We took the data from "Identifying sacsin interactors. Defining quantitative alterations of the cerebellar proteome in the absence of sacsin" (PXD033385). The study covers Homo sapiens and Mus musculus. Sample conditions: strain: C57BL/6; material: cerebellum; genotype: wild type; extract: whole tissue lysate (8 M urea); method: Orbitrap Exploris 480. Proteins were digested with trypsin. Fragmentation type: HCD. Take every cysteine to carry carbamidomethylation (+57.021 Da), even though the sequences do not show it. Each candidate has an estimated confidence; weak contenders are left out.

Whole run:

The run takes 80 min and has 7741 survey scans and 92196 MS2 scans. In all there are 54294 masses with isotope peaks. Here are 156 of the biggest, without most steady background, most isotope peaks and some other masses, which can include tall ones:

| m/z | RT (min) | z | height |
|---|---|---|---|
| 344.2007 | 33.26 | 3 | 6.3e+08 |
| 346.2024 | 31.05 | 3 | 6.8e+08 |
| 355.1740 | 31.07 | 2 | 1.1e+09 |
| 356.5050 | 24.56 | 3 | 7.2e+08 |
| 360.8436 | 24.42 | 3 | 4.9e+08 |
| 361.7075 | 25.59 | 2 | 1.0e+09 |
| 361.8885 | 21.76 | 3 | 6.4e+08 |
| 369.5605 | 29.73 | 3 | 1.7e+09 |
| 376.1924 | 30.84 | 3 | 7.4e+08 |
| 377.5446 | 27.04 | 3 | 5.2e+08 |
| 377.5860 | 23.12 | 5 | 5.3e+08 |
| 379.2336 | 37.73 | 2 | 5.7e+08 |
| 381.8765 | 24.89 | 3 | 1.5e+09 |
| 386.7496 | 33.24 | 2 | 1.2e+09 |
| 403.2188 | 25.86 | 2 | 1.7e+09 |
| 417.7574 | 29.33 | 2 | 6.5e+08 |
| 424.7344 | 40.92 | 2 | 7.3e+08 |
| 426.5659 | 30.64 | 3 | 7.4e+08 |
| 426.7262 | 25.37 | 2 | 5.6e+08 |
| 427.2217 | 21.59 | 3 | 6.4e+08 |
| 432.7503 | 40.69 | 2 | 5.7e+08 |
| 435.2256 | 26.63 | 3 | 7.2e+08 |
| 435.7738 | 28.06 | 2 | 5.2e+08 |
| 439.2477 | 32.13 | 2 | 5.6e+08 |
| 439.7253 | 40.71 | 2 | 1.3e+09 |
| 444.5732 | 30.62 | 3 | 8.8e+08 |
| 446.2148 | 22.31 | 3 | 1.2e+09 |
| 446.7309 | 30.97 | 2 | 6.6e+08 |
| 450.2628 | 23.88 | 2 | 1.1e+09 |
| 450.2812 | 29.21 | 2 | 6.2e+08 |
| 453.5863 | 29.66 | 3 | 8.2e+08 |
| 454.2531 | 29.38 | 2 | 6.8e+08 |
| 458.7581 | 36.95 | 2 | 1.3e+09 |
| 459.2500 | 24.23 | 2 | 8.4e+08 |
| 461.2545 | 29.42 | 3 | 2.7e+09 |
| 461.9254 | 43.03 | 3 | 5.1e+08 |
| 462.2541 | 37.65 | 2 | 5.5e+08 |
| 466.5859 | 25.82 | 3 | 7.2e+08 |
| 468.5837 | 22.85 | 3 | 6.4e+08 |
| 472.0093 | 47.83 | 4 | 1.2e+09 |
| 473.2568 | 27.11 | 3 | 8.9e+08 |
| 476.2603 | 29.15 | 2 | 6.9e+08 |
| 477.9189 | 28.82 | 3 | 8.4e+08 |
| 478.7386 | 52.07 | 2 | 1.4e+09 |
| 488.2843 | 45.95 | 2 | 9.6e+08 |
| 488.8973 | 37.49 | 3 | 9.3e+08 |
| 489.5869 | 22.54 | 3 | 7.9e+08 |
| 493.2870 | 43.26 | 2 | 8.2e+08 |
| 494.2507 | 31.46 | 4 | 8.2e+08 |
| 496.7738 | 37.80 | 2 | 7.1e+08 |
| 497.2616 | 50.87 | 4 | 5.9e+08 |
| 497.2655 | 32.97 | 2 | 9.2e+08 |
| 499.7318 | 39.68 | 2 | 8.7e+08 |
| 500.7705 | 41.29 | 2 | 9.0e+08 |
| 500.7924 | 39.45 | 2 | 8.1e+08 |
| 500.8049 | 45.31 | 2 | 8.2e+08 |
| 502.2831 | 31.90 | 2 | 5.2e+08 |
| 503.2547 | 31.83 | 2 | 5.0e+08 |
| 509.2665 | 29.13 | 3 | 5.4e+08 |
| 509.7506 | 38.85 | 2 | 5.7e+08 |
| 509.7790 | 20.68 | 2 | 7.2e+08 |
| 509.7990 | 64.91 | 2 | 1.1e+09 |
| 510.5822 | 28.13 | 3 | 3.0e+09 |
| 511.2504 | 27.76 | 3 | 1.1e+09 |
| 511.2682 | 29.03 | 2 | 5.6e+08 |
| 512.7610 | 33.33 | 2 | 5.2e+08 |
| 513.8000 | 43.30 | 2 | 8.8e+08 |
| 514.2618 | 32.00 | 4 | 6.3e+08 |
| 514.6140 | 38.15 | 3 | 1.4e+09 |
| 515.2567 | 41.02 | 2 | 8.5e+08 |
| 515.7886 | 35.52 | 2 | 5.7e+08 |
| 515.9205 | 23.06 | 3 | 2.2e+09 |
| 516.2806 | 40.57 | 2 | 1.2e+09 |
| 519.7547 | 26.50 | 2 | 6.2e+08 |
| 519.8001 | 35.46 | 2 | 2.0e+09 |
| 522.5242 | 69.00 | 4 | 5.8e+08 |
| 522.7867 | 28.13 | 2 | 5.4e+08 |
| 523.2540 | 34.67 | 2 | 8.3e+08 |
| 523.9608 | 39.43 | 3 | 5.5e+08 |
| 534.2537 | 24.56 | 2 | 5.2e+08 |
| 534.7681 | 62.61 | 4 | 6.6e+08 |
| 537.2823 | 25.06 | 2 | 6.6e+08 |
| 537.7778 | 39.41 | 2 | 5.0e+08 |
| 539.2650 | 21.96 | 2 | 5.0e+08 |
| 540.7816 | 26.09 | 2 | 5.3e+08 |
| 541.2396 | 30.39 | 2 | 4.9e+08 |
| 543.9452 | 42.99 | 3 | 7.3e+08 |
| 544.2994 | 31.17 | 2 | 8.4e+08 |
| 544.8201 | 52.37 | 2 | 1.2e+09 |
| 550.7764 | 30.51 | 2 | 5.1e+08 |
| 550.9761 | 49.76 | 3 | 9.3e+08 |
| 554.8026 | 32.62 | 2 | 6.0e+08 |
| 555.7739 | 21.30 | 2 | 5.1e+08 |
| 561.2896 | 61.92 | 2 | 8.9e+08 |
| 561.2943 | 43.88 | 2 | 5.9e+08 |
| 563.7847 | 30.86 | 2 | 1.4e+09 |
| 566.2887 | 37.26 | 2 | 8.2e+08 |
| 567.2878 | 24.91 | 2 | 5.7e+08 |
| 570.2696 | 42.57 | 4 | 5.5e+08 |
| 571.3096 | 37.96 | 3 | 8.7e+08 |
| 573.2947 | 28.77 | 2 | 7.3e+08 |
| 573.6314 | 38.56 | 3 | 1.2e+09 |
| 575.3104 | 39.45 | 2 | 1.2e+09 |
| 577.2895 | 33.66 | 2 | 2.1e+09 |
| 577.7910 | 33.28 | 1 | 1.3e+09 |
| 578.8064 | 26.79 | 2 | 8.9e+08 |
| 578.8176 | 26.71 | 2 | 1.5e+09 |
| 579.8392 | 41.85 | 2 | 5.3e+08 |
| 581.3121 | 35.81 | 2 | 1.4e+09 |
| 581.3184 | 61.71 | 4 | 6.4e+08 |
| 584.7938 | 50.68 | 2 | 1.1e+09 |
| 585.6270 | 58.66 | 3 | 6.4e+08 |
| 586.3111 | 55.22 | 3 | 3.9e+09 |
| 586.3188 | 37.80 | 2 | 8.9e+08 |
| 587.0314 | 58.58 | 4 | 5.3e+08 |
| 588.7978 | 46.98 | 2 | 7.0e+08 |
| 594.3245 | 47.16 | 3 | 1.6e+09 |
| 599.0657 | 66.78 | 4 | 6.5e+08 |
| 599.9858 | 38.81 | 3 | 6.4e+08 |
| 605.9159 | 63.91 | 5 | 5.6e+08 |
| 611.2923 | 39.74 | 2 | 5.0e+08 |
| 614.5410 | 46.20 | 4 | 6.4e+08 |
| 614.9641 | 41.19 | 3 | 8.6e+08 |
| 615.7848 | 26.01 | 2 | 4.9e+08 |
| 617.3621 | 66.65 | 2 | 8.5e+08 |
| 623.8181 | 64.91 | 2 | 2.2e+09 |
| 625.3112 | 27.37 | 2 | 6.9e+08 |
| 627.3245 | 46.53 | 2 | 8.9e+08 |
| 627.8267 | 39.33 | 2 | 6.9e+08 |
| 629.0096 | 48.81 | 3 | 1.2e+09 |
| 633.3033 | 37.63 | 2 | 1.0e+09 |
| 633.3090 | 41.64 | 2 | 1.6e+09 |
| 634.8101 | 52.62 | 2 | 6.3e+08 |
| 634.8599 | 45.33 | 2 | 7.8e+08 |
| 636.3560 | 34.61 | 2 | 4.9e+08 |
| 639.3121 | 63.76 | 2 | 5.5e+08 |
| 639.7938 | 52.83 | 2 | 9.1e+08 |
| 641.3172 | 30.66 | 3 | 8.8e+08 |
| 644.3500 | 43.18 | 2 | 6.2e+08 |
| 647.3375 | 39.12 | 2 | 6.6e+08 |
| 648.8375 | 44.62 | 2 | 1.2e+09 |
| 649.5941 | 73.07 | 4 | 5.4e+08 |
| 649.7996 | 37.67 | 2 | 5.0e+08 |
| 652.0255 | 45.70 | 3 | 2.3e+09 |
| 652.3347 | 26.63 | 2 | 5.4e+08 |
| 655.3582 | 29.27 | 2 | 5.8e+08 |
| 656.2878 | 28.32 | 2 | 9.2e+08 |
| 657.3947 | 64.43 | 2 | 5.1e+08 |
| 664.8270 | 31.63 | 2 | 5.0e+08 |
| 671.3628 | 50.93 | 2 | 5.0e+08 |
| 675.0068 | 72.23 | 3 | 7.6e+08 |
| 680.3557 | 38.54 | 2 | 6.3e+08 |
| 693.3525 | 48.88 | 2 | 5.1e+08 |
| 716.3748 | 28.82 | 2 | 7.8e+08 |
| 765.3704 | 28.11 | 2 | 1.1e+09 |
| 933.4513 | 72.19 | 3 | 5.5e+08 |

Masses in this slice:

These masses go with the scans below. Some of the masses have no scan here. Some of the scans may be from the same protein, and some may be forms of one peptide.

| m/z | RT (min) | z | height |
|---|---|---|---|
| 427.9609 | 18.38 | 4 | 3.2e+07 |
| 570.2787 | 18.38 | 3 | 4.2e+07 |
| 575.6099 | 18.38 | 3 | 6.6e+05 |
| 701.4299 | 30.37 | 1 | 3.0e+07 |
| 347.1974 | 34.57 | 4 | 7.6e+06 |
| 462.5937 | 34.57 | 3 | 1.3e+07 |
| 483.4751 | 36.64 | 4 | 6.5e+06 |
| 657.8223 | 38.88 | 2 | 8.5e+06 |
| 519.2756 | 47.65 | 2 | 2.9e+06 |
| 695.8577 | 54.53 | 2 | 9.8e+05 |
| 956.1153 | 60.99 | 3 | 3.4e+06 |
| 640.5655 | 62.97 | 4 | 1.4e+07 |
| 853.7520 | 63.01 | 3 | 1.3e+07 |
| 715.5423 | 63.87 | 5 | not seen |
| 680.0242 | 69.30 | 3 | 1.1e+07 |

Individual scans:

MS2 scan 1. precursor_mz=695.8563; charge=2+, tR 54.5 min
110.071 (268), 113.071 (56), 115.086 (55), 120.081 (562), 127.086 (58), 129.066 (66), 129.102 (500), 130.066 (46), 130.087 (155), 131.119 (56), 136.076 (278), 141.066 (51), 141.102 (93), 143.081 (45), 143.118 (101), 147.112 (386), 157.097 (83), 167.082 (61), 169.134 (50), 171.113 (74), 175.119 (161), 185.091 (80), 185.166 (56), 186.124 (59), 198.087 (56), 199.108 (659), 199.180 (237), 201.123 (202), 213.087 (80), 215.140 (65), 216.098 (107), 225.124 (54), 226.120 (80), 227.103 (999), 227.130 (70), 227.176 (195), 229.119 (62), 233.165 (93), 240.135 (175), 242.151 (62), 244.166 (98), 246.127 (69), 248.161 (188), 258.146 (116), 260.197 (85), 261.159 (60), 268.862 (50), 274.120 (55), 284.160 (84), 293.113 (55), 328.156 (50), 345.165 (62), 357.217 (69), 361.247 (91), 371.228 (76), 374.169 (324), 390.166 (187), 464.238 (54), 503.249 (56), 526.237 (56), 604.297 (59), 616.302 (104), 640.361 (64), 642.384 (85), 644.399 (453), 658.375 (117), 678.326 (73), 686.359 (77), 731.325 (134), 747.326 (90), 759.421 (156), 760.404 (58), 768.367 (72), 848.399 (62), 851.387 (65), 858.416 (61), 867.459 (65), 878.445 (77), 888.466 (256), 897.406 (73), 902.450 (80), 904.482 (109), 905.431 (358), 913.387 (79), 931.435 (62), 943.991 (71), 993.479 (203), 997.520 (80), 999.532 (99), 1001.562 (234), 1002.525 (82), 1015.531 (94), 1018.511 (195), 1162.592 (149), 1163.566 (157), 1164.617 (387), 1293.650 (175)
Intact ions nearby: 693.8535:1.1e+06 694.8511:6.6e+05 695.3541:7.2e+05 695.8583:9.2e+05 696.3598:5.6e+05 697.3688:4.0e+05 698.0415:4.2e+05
Shortlist: no reliable match

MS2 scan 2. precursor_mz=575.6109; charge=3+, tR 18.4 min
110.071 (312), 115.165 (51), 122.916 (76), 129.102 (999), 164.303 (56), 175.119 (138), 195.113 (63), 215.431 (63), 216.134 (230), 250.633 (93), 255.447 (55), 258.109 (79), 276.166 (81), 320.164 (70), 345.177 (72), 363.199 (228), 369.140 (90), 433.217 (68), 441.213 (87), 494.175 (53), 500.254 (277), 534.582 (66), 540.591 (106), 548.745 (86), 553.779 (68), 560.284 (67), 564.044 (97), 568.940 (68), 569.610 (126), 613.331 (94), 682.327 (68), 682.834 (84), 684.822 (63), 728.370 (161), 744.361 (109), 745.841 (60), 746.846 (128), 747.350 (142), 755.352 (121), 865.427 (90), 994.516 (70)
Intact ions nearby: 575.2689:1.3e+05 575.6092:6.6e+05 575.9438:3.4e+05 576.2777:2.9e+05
Shortlist:
#1 SKEEQELH[Oxidation]DIHSTR	30%
From: Neuronal membrane glycoprotein M6-a (Gpm6a, P35802), if the peptide is right
Explained peaks: 110.071 is Imm-H | 175.119 is y_1 | 216.134 is b_2 | 250.633 is y_4++ | 258.109 is internal EQ | 276.166 is y_2 | 345.177 is b_3 | 363.199 is y_3 | 441.213 is y_7++ | 500.254 is y_4 | 569.610 is precursor-H2O+++ | 728.370 is y_6 | 746.846 is y_12-NH3++ | 747.350 is y_12-NH3++ 13C | 755.352 is y_12++ | 994.516 is y_8

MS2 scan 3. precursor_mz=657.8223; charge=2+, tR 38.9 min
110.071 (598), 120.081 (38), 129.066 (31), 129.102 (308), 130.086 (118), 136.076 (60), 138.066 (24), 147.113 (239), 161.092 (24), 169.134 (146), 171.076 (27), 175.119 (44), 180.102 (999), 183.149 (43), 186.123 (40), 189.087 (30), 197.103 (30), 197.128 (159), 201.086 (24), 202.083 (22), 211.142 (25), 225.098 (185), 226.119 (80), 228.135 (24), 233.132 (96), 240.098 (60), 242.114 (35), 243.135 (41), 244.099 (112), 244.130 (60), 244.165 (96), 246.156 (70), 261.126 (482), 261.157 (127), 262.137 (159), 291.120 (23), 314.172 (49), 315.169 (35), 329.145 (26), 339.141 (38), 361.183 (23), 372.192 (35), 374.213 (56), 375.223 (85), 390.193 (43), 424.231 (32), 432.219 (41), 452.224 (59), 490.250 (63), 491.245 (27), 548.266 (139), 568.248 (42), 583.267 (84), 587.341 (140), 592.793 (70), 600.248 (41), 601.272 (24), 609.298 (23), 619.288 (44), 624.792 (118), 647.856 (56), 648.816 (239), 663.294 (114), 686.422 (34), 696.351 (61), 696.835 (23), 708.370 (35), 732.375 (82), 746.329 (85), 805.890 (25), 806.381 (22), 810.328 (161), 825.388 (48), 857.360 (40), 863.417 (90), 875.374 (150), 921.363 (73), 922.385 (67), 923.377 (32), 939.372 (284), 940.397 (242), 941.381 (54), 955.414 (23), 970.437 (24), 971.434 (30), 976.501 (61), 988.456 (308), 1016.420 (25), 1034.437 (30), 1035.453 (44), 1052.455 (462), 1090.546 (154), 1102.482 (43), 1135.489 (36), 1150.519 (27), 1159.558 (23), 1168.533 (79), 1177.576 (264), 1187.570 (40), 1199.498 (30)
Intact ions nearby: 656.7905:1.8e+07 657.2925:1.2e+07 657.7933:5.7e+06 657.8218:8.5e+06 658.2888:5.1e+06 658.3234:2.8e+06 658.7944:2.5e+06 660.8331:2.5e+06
Shortlist:
#1 HSNLMLEDLDK	99%
From: Isoform 2 of Band 4.1-like protein 3 (Epb41l3, Q9WV92-2) (or a close relative)
Explained peaks: 110.071 is Imm-H | 129.102 is y_1-H2O | 130.086 is y_1-NH3 | 147.113 is y_1 | 197.103 is a_2 | 225.098 is b_2 | 244.130 is y_2-H2O | 262.137 is y_2 | 315.169 is internal SNL | 339.141 is b_3 | 375.223 is y_3 | 424.231 is a_4 | 452.224 is b_4 | 490.250 is y_4 | 583.267 is b_5 | 619.288 is y_5 | 648.816 is precursor-H2O++ | 696.351 is b_6 | 732.375 is y_6 | 825.388 is b_7 | 863.417 is y_7 | 976.501 is y_8 | 1090.546 is y_9 | 1150.519 is b_10-H2O | 1159.558 is y_10-H2O | 1168.533 is b_10 | 1177.576 is y_10

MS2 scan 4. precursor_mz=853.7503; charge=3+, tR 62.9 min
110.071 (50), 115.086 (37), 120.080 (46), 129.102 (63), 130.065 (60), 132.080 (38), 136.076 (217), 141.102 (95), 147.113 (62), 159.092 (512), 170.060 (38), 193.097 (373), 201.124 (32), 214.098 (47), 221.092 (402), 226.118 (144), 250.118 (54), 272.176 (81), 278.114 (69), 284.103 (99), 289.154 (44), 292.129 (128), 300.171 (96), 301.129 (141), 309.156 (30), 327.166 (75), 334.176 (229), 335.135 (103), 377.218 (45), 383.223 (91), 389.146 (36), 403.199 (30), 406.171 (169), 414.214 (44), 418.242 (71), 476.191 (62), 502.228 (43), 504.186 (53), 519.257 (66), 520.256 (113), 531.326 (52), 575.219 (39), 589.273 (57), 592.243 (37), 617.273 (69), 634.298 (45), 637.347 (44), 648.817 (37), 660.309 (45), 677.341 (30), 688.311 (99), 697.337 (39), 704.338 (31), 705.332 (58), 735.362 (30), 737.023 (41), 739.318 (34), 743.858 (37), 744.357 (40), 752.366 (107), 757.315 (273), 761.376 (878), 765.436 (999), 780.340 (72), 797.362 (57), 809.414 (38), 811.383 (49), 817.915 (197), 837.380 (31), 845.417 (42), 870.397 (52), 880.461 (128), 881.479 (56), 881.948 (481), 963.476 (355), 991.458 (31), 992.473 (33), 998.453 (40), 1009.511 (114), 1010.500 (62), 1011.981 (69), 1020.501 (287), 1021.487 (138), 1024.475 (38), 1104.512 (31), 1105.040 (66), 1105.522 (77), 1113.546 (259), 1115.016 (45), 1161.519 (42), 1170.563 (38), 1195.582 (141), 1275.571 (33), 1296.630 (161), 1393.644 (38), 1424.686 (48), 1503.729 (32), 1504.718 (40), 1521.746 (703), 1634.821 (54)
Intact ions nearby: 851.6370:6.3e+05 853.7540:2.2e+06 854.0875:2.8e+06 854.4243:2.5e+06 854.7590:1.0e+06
Shortlist:
#1 GYIWNYGALPQTWEDPHLRDK	99%
From: Inorganic pyrophosphatase 2, mitochondrial (Ppa2, Q91VM9)
Explained peaks: 110.071 is Imm-H | 129.102 is y_1-H2O | 136.076 is Imm-Y | 147.113 is y_1 | 159.092 is Imm-W | 193.097 is a_2 | 221.092 is b_2 | 226.118 is internal PQ | 250.118 is internal NY-CO | 272.176 is internal IW-CO | 278.114 is internal NY | 292.129 is internal YGA | 300.171 is internal IW | 301.129 is internal WN | 309.156 is internal PQT-H2O | 327.166 is internal PQT | 334.176 is b_3 | 335.135 is internal NYG | 383.223 is y_6++ | 406.171 is internal NYGA | 414.214 is internal IWN | 418.242 is y_3 | 520.256 is b_4 | 531.326 is y_4 | 617.273 is b_5-NH3 | 634.298 is b_5 | 648.817 is y_10++ | 704.338 is y_11-NH3++ | 752.366 is y_12-H2O++ | 757.315 is internal PQTWED | 761.376 is y_12++ | 765.436 is y_6 | 780.340 is b_6-NH3 | 797.362 is b_6 | 809.414 is y_13-NH3++ | 817.915 is y_13++ | 880.461 is y_7 | 881.948 is y_15++ | 963.476 is y_16++ | 992.473 is y_8-NH3 | 1009.511 is y_8 | 1011.981 is y_17-NH3++ | 1020.501 is y_17++ | 1021.487 is b_9-NH3 | 1105.040 is y_18-NH3++ | 1113.546 is y_18++ | 1195.582 is y_9 | 1296.630 is y_10 | 1424.686 is y_11 | 1503.729 is y_12-H2O | 1504.718 is y_12-NH3 | 1521.746 is y_12 | 1634.821 is y_13

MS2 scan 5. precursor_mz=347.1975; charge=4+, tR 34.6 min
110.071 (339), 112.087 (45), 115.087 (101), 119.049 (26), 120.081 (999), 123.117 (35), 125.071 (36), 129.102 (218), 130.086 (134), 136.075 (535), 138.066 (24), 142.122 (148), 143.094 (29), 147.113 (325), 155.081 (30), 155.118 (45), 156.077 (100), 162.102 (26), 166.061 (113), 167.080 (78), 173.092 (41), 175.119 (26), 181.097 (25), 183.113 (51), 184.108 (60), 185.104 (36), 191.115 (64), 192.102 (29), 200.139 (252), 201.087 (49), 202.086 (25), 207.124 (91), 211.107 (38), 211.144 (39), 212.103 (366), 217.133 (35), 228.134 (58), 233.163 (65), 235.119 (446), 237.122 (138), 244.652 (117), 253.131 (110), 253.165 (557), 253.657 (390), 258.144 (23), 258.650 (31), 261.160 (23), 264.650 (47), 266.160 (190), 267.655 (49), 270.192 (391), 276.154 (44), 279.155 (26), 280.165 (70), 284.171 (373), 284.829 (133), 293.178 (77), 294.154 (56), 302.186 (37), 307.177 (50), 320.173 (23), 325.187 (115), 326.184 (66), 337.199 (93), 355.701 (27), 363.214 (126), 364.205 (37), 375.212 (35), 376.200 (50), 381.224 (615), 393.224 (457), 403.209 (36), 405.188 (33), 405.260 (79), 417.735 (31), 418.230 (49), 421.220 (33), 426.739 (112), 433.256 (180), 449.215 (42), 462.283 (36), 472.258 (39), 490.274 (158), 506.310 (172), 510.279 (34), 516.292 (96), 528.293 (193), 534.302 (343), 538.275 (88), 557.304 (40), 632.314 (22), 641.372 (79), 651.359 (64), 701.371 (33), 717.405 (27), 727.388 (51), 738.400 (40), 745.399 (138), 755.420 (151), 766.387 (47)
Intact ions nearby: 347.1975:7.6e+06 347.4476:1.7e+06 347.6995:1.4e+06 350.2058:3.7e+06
Shortlist:
#1 LRYTPNIFPHK	99%
From: Inorganic pyrophosphatase 2, mitochondrial (Ppa2, Q91VM9)
Explained peaks: 110.071 is Imm-H | 112.087 is Imm-R-NH3 | 120.081 is Imm-F | 129.102 is y_1-H2O | 130.086 is y_1-NH3 | 136.075 is Imm-Y | 147.113 is y_1 | 184.108 is internal PN-CO | 191.115 is y_3++ | 200.139 is internal NI-CO | 207.124 is internal PH-CO | 212.103 is internal PN | 217.133 is b_3++ | 228.134 is internal NI | 233.163 is internal IF-CO | 235.119 is internal PH | 253.165 is b_2-NH3 | 258.650 is b_4-H2O++ | 261.160 is internal IF | 264.650 is y_4++ | 266.160 is y_2-H2O | 267.655 is b_4++ | 270.192 is b_2 | 284.171 is y_2 | 284.829 is y_7+++ | 307.177 is b_5-H2O++ | 320.173 is internal RY | 325.187 is internal PNI | 363.214 is y_3-H2O | 381.224 is y_3 | 403.209 is internal RYT-H2O | 405.260 is a_3 | 418.230 is y_7-NH3++ | 421.220 is internal RYT | 426.739 is y_7++ | 433.256 is b_3 | 472.258 is internal PNIF | 506.310 is a_4 | 510.279 is y_4-H2O | 516.292 is b_4-H2O | 528.293 is y_4 | 534.302 is b_4 | 641.372 is y_5 | 717.405 is a_6 | 727.388 is b_6-H2O | 745.399 is b_6 | 755.420 is y_6

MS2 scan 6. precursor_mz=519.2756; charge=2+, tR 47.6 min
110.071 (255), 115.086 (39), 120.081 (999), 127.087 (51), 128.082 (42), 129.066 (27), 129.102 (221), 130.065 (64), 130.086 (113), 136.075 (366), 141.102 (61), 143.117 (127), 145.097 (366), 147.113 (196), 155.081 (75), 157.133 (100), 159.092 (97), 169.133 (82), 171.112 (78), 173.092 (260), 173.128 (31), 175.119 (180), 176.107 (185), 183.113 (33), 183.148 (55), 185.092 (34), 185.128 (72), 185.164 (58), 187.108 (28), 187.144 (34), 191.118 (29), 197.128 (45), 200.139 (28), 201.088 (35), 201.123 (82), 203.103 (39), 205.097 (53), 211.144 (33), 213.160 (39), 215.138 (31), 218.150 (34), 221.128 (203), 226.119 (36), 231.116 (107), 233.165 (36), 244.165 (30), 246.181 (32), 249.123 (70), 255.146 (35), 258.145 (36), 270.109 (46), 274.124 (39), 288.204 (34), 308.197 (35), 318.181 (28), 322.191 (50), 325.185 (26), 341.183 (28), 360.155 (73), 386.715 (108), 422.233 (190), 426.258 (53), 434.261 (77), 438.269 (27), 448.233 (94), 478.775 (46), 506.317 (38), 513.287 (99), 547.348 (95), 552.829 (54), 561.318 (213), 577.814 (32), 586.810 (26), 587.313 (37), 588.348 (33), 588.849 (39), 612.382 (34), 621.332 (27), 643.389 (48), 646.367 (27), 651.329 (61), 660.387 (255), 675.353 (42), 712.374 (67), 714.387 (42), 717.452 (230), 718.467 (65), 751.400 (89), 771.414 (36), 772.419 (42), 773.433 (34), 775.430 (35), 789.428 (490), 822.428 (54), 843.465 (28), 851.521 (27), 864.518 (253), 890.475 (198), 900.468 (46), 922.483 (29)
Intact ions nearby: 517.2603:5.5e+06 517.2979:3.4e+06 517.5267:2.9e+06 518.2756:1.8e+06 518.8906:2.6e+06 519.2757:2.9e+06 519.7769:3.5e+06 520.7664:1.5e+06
Shortlist:
#1 FTEVLCLR	99%
From: Annexin A3 (Anxa3, O35639)
Explained peaks: 120.081 is Imm-F | 175.119 is y_1 | 221.128 is a_2 | 249.123 is b_2 | 288.204 is y_2 | 360.155 is b_3-H2O | 448.233 is y_3 | 561.318 is y_4 | 660.387 is y_5 | 771.414 is y_6-H2O | 789.428 is y_6 | 890.475 is y_7

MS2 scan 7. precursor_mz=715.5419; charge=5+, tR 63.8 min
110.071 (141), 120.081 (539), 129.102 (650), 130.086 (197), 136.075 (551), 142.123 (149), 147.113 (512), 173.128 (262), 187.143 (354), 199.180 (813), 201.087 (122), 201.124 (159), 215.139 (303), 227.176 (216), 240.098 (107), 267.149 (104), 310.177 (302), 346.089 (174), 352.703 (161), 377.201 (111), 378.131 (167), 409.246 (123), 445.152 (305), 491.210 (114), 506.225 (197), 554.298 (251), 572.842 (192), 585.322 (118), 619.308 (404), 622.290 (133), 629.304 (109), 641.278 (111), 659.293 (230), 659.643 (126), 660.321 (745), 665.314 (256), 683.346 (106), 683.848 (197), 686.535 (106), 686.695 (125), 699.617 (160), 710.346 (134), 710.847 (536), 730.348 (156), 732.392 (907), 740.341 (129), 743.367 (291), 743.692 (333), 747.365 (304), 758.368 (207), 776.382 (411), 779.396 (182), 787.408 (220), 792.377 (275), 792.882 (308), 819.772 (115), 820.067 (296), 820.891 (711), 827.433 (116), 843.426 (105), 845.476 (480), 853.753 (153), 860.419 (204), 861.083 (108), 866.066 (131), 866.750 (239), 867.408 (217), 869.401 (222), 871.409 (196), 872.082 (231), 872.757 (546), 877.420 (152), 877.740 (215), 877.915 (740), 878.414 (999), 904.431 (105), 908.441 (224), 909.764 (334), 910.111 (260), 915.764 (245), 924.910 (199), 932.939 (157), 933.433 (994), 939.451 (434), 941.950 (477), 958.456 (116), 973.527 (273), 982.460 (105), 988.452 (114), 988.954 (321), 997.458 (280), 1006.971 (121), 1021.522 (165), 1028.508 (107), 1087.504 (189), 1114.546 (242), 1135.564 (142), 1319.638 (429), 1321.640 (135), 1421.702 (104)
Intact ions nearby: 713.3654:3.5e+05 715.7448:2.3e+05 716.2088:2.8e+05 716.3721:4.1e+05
Shortlist:
#1 LTVDDDVAEGTMVGDHTRLEFHNIETGIMTEK	99%
From: Neurexin-3 (Nrxn3, Q6P9K9)
Explained peaks: 110.071 is Imm-H | 120.081 is Imm-F | 129.102 is y_1-H2O | 130.086 is y_1-NH3 | 147.113 is y_1 | 187.143 is a_2 | 215.139 is b_2 | 346.089 is internal DDD | 377.201 is y_3 | 491.210 is y_4-NH3 | 641.278 is b_6-H2O | 659.293 is b_6 | 710.346 is y_12++ | 740.341 is b_7-H2O | 743.367 is y_19+++ | 758.368 is b_7 | 776.382 is y_20+++ | 779.396 is y_7 | 820.067 is y_21+++ | 853.753 is y_22+++ | 872.757 is y_23+++ | 908.441 is y_8 | 915.764 is y_24+++ | 939.451 is y_25+++ | 997.458 is b_10-H2O | 1021.522 is y_9 | 1028.508 is y_17++ | 1087.504 is y_29+++ | 1114.546 is y_19++ | 1135.564 is y_10

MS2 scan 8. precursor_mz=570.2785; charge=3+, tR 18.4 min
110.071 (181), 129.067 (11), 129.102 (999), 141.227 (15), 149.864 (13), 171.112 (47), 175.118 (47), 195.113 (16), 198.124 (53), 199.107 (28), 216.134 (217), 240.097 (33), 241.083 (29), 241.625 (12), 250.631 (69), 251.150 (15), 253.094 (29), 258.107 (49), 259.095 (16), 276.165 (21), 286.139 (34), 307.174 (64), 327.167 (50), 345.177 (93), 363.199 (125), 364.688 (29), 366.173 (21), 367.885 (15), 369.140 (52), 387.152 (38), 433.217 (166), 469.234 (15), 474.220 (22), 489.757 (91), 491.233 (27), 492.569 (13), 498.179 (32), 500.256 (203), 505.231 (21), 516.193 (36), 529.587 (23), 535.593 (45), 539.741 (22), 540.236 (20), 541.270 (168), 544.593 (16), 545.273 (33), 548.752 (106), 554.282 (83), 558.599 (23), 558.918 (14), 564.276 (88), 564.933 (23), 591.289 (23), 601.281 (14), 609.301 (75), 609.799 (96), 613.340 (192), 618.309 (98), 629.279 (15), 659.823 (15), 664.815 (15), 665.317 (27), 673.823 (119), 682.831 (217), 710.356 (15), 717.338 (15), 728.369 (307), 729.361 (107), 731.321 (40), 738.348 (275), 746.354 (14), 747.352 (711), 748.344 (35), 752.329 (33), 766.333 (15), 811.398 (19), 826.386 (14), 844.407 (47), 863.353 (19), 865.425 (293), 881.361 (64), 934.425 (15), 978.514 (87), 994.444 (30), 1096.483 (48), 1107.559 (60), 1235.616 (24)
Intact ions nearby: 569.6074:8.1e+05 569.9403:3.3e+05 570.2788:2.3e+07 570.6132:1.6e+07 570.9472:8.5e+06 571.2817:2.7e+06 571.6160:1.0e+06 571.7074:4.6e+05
Shortlist:
#1 SKEEQELHDIHSTR	99%
From: Neuronal membrane glycoprotein M6-a (Gpm6a, P35802)
Explained peaks: 110.071 is Imm-H | 175.118 is y_1 | 198.124 is b_2-H2O | 199.107 is b_2-NH3 | 216.134 is b_2 | 240.097 is internal EQ-H2O | 241.625 is y_4-H2O++ | 250.631 is y_4++ | 251.150 is internal LH | 253.094 is internal HD | 258.107 is internal EQ | 276.165 is y_2 | 307.174 is y_5++ | 327.167 is b_3-H2O | 345.177 is b_3 | 363.199 is y_3 | 364.688 is y_6++ | 369.140 is internal EEQ-H2O | 387.152 is internal EEQ | 433.217 is y_7++ | 474.220 is b_4 | 489.757 is y_8++ | 491.233 is b_8++ | 500.256 is y_4 | 516.193 is internal EEQE | 539.741 is b_9-H2O++ | 540.236 is b_9-NH3++ | 541.270 is y_13+++ | 545.273 is y_9-H2O++ | 548.752 is b_9++ | 554.282 is y_9++ | 564.276 is precursor-H2O+++ | 609.301 is y_10-H2O++ | 609.799 is y_10-NH3++ | 613.340 is y_5 | 618.309 is y_10++ | 664.815 is b_11-H2O++ | 673.823 is b_11++ | 682.831 is y_11++ | 710.356 is y_6-H2O | 717.338 is b_12++ | 728.369 is y_6 | 731.321 is b_6 | 738.348 is y_12-H2O++ | 747.352 is y_12++ | 811.398 is y_13++ | 826.386 is b_7-H2O | 844.407 is b_7 | 865.425 is y_7 | 978.514 is y_8 | 1096.483 is b_9 | 1107.559 is y_9 | 1235.616 is y_10

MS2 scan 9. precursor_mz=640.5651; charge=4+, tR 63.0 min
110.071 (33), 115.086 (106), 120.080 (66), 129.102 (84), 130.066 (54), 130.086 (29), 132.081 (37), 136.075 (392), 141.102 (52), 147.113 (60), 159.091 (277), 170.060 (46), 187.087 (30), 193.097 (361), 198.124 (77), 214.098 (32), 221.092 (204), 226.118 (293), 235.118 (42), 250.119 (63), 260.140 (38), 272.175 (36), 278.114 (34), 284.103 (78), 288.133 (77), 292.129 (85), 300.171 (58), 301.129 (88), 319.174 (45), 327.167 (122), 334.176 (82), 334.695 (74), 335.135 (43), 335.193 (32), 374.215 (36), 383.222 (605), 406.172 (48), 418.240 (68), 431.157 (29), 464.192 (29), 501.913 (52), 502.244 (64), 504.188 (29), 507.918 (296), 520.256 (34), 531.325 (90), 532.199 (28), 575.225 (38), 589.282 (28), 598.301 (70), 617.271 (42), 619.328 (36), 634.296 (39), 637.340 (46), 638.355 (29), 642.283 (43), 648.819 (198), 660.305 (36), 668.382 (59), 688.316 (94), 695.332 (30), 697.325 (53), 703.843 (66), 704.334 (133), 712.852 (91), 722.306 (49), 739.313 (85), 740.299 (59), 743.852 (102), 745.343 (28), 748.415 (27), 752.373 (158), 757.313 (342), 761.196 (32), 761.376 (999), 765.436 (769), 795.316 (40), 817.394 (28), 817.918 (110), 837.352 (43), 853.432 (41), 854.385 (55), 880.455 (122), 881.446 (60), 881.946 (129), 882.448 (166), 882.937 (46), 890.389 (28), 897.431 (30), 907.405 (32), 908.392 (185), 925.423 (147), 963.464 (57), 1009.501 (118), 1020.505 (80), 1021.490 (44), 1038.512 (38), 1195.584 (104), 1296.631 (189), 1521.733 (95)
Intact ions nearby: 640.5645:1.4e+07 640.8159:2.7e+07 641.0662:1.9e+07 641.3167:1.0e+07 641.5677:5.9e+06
The same neutral mass as scan 4, in a different charge state and at about the same time. Shared peaks include scan 4's y_9, y_10, y_10++, y_12, y_12++, y_13++, y_15++ and y_17++.
Shortlist:
#1 GYIWNYGALPQTWEDPHLRDK	99%
From: Inorganic pyrophosphatase 2, mitochondrial (Ppa2, Q91VM9)
Explained peaks: 110.071 is Imm-H | 129.102 is y_1-H2O | 130.086 is y_1-NH3 | 136.075 is Imm-Y | 147.113 is y_1 | 159.091 is Imm-W | 193.097 is a_2 | 198.124 is internal PQ-CO | 221.092 is b_2 | 226.118 is internal PQ | 235.118 is internal PH | 250.119 is internal NY-CO | 260.140 is internal TW-CO | 272.175 is internal IW-CO | 278.114 is internal NY | 288.133 is internal TW | 292.129 is internal YGA | 300.171 is internal IW | 301.129 is internal WN | 327.167 is internal PQT | 334.176 is b_3 | 334.695 is y_5++ | 335.135 is internal NYG | 374.215 is y_6-H2O++ | 383.222 is y_6++ | 406.172 is internal NYGA | 418.240 is y_3 | 431.157 is internal WED | 464.192 is internal WNY | 502.244 is b_4-H2O | 507.918 is y_12+++ | 520.256 is b_4 | 531.325 is y_4 | 589.282 is y_9-H2O++ | 598.301 is y_9++ | 617.271 is b_5-NH3 | 619.328 is internal PHLRD | 634.296 is b_5 | 648.819 is y_10++ | 668.382 is y_5 | 703.843 is y_11-H2O++ | 704.334 is y_11-NH3++ | 712.852 is y_11++ | 748.415 is y_6-NH3 | 752.373 is y_12-H2O++ | 757.313 is internal PQTWED | 761.376 is y_12++ | 765.436 is y_6 | 817.918 is y_13++ | 837.352 is b_7-NH3 | 853.432 is y_14++ | 854.385 is b_7 | 880.455 is y_7 | 881.946 is y_15++ | 882.448 is y_15++ 13C | 897.431 is a_8 | 907.405 is b_8-H2O | 908.392 is b_8-NH3 | 925.423 is b_8 | 1009.501 is y_8 | 1020.505 is y_17++ | 1021.490 is b_9-NH3 | 1038.512 is b_9 | 1195.584 is y_9 | 1296.631 is y_10 | 1521.733 is y_12

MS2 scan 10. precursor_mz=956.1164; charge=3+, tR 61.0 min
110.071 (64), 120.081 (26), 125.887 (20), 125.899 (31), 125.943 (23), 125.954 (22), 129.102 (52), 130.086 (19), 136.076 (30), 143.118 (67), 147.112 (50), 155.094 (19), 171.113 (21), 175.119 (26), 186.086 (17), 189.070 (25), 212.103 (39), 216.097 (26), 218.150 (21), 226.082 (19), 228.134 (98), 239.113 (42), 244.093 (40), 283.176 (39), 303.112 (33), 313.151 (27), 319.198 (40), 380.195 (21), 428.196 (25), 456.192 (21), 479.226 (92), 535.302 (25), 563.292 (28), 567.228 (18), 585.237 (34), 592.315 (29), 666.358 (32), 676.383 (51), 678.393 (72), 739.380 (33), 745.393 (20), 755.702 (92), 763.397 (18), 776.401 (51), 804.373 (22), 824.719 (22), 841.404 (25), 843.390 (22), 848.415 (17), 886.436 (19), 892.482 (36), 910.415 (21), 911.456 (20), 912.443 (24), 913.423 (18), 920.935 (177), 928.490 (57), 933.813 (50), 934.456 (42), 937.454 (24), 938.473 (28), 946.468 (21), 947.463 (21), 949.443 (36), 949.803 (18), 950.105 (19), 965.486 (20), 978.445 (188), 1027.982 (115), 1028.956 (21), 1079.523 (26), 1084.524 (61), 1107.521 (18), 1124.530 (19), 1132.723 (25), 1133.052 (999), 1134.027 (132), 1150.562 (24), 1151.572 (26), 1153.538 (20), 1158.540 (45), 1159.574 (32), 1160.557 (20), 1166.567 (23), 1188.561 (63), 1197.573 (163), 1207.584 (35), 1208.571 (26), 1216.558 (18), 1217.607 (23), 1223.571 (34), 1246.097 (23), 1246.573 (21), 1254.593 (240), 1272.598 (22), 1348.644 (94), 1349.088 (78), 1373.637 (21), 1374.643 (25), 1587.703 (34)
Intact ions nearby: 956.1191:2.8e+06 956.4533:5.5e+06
Shortlist:
#1 GIGMNEPLVDCEGYPRADVDLYQVR	99%
From: 26S proteasome non-ATPase regulatory subunit 9 (Psmd9, Q9CR00)
Explained peaks: 136.076 is Imm-Y | 143.118 is a_2 | 171.113 is b_2 | 175.119 is y_1 | 189.070 is internal GM | 216.097 is internal NE-CO | 226.082 is internal NE-H2O | 228.134 is b_3 | 244.093 is internal NE | 303.112 is internal GMN | 456.192 is b_5-NH3 | 585.237 is b_6-NH3 | 666.358 is y_11++ | 678.393 is y_5 | 739.380 is y_12-NH3++ | 776.401 is y_13++ | 892.482 is y_7 | 911.456 is b_9 | 920.935 is y_15++ | 950.105 is precursor-H2O+++ | 978.445 is y_16++ | 1027.982 is y_17++ | 1028.956 is b_19-NH3++ | 1084.524 is y_18++ | 1124.530 is y_19-NH3++ | 1133.052 is y_19++ | 1188.561 is y_20-H2O++ | 1197.573 is y_20++ | 1254.593 is y_21++

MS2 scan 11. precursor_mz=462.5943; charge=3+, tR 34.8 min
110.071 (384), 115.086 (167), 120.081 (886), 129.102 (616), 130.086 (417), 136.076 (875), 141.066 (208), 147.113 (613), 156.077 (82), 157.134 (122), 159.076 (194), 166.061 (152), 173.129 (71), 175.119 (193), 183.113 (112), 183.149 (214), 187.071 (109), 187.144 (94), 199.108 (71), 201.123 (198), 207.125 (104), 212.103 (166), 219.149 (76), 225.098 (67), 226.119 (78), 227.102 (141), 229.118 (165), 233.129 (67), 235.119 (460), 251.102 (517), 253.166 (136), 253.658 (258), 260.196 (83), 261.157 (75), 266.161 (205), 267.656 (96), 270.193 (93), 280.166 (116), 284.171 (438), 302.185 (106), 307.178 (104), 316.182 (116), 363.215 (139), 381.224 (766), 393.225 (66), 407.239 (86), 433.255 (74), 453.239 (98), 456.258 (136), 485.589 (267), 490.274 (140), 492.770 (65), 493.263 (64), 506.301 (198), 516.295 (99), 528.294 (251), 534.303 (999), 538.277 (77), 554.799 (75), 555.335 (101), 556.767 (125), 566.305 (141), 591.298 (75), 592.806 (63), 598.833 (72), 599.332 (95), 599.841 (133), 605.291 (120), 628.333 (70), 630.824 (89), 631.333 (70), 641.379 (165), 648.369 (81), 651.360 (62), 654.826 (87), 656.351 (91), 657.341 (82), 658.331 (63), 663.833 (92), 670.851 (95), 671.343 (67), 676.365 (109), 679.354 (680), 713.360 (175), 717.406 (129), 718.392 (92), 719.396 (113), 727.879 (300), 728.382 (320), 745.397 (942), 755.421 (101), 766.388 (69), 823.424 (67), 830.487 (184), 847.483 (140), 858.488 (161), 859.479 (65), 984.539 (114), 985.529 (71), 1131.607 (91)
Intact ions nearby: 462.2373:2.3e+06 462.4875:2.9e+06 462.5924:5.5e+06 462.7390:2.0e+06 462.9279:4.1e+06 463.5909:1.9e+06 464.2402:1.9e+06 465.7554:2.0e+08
Same neutral mass as scan 5, at another charge and at about the same time. Shared peaks include scan 5's b_4++, b_6, y_1, y_2, y_3, y_4, y_5 and y_6.
Shortlist:
#1 LRYTPNIFPHK	99%
From: Inorganic pyrophosphatase 2, mitochondrial (Ppa2, Q91VM9)
Explained peaks: 110.071 is Imm-H | 120.081 is Imm-F | 129.102 is y_1-H2O | 130.086 is y_1-NH3 | 136.076 is Imm-Y | 147.113 is y_1 | 199.108 is internal TP | 207.125 is internal PH-CO | 212.103 is internal PN | 235.119 is internal PH | 253.166 is b_2-NH3 | 266.161 is y_2-H2O | 267.656 is b_4++ | 270.193 is b_2 | 284.171 is y_2 | 307.178 is b_5-H2O++ | 316.182 is b_5++ | 363.215 is y_3-H2O | 381.224 is y_3 | 433.255 is b_3 | 516.295 is b_4-H2O | 528.294 is y_4 | 534.303 is b_4 | 628.333 is y_10-NH3++ | 641.379 is y_5 | 717.406 is a_6 | 745.397 is b_6 | 755.421 is y_6 | 830.487 is a_7 | 858.488 is b_7

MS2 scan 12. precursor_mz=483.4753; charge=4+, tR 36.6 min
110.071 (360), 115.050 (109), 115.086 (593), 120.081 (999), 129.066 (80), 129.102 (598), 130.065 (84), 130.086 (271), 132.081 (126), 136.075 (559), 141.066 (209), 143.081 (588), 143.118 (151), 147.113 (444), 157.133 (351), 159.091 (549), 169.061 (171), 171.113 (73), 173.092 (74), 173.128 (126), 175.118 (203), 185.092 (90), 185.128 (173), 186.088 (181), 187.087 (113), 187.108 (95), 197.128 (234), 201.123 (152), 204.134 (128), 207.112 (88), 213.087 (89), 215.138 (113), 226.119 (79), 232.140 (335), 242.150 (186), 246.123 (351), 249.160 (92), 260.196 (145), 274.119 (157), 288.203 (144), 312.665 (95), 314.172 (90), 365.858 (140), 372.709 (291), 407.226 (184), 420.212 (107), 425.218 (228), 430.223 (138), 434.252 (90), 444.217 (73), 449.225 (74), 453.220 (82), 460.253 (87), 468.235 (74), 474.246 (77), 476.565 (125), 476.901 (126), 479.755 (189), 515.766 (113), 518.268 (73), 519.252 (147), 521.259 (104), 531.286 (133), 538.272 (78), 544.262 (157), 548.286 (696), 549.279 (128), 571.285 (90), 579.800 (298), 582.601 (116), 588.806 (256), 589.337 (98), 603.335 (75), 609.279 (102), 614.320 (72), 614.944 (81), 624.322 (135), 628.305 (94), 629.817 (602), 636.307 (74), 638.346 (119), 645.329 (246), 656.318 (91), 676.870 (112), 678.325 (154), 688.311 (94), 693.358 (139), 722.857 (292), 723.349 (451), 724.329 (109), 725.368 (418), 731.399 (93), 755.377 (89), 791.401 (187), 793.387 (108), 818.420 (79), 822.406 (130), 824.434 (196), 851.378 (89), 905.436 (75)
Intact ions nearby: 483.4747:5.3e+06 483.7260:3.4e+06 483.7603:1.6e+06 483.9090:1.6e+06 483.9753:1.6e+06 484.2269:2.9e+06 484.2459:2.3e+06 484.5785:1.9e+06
Shortlist:
#1 ANDGEWYHVDIQRDGR	99%
From: Neurexin-3 (Nrxn3, Q6P9K9)
Explained peaks: 110.071 is Imm-H | 136.075 is Imm-Y | 159.091 is Imm-W | 169.061 is b_2-NH3 | 175.118 is y_1 | 186.088 is b_2 | 232.140 is y_2 | 365.858 is y_9+++ | 372.709 is y_6++ | 420.212 is y_10+++ | 430.223 is y_7++ | 479.755 is y_8++ | 544.262 is y_13+++ | 548.286 is y_9++ | 582.601 is y_14+++ | 629.817 is y_10++ | 722.857 is y_11++

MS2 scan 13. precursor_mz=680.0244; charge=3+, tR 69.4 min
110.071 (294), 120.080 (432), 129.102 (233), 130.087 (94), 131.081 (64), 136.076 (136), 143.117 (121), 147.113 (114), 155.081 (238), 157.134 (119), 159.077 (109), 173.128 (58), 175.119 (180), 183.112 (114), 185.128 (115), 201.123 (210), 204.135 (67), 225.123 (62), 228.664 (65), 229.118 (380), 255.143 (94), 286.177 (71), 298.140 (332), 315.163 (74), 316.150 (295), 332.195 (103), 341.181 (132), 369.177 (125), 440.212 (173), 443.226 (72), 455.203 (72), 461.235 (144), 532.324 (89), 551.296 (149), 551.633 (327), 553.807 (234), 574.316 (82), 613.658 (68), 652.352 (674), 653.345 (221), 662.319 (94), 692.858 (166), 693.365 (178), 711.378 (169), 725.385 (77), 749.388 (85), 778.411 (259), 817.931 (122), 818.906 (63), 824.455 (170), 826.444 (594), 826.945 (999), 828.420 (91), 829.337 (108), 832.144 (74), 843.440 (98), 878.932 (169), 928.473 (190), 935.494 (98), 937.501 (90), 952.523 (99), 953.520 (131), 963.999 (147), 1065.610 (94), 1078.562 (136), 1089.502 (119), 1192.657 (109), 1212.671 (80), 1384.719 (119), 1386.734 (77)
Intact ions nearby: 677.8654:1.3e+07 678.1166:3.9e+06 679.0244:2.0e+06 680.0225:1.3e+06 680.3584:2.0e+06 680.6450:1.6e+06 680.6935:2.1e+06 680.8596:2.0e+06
Shortlist:
#1 IDSAPGLGDFLQLHIEQGK	99%
From: Neurexin-3 (Nrxn3, Q6P9K9)
Explained peaks: 110.071 is Imm-H | 120.080 is Imm-F | 129.102 is y_1-H2O | 130.087 is y_1-NH3 | 131.081 is internal SA-CO | 147.113 is y_1 | 155.081 is internal PG | 159.077 is internal SA | 201.123 is a_2 | 204.135 is y_2 | 229.118 is b_2 | 298.140 is b_3-H2O | 315.163 is y_3-NH3 | 316.150 is b_3 | 332.195 is y_3 | 369.177 is b_4-H2O | 440.212 is internal PGLGD | 443.226 is y_4-H2O | 461.235 is y_4 | 574.316 is y_5 | 692.858 is y_12++ | 693.365 is b_8-H2O | 711.378 is b_8 | 817.931 is y_15-NH3++ | 824.455 is y_7 | 826.444 is y_15++ | 826.945 is y_15++ 13C | 935.494 is y_8-NH3 | 952.523 is y_8 | 1065.610 is y_9 | 1212.671 is y_10 | 1384.719 is y_12

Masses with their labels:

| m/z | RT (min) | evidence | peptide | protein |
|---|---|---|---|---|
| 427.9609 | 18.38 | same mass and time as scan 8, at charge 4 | SKEEQELHDIHSTR | Gpm6a |
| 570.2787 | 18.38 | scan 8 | SKEEQELHDIHSTR | Gpm6a |
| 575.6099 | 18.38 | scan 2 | SKEEQELH[Oxidation]DIHSTR (only a guess) | Gpm6a, if the peptide is right |
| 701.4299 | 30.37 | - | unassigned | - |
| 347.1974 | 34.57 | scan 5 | LRYTPNIFPHK | Ppa2 |
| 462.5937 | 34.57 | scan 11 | LRYTPNIFPHK | Ppa2 |
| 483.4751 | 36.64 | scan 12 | ANDGEWYHVDIQRDGR | Nrxn3 |
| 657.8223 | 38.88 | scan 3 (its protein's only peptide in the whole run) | HSNLMLEDLDK | Epb41l3 (or a close relative) (rests on one peptide) |
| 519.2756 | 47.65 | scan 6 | FTEVLCLR | Anxa3 |
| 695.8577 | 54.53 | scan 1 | unassigned | - |
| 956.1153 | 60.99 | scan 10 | GIGMNEPLVDCEGYPRADVDLYQVR | Psmd9 |
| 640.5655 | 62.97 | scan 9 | GYIWNYGALPQTWEDPHLRDK | Ppa2 |
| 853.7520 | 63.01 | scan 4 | GYIWNYGALPQTWEDPHLRDK | Ppa2 |
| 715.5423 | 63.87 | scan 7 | LTVDDDVAEGTMVGDHTRLEFHNIETGIMTEK | Nrxn3 |
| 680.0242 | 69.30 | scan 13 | IDSAPGLGDFLQLHIEQGK | Nrxn3 |

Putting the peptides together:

- Scans 4, 5, 9 and 11: 2 peptides of Inorganic pyrophosphatase 2, mitochondrial (Ppa2, Q91VM9). These scans cover residues 121-152 of its 330 residues.
- Scans 7, 12 and 13: 3 peptides of Neurexin-3 (Nrxn3, Q6P9K9). These scans cover residues 537-552, 790-821 and 1134-1152 of its 1571 residues.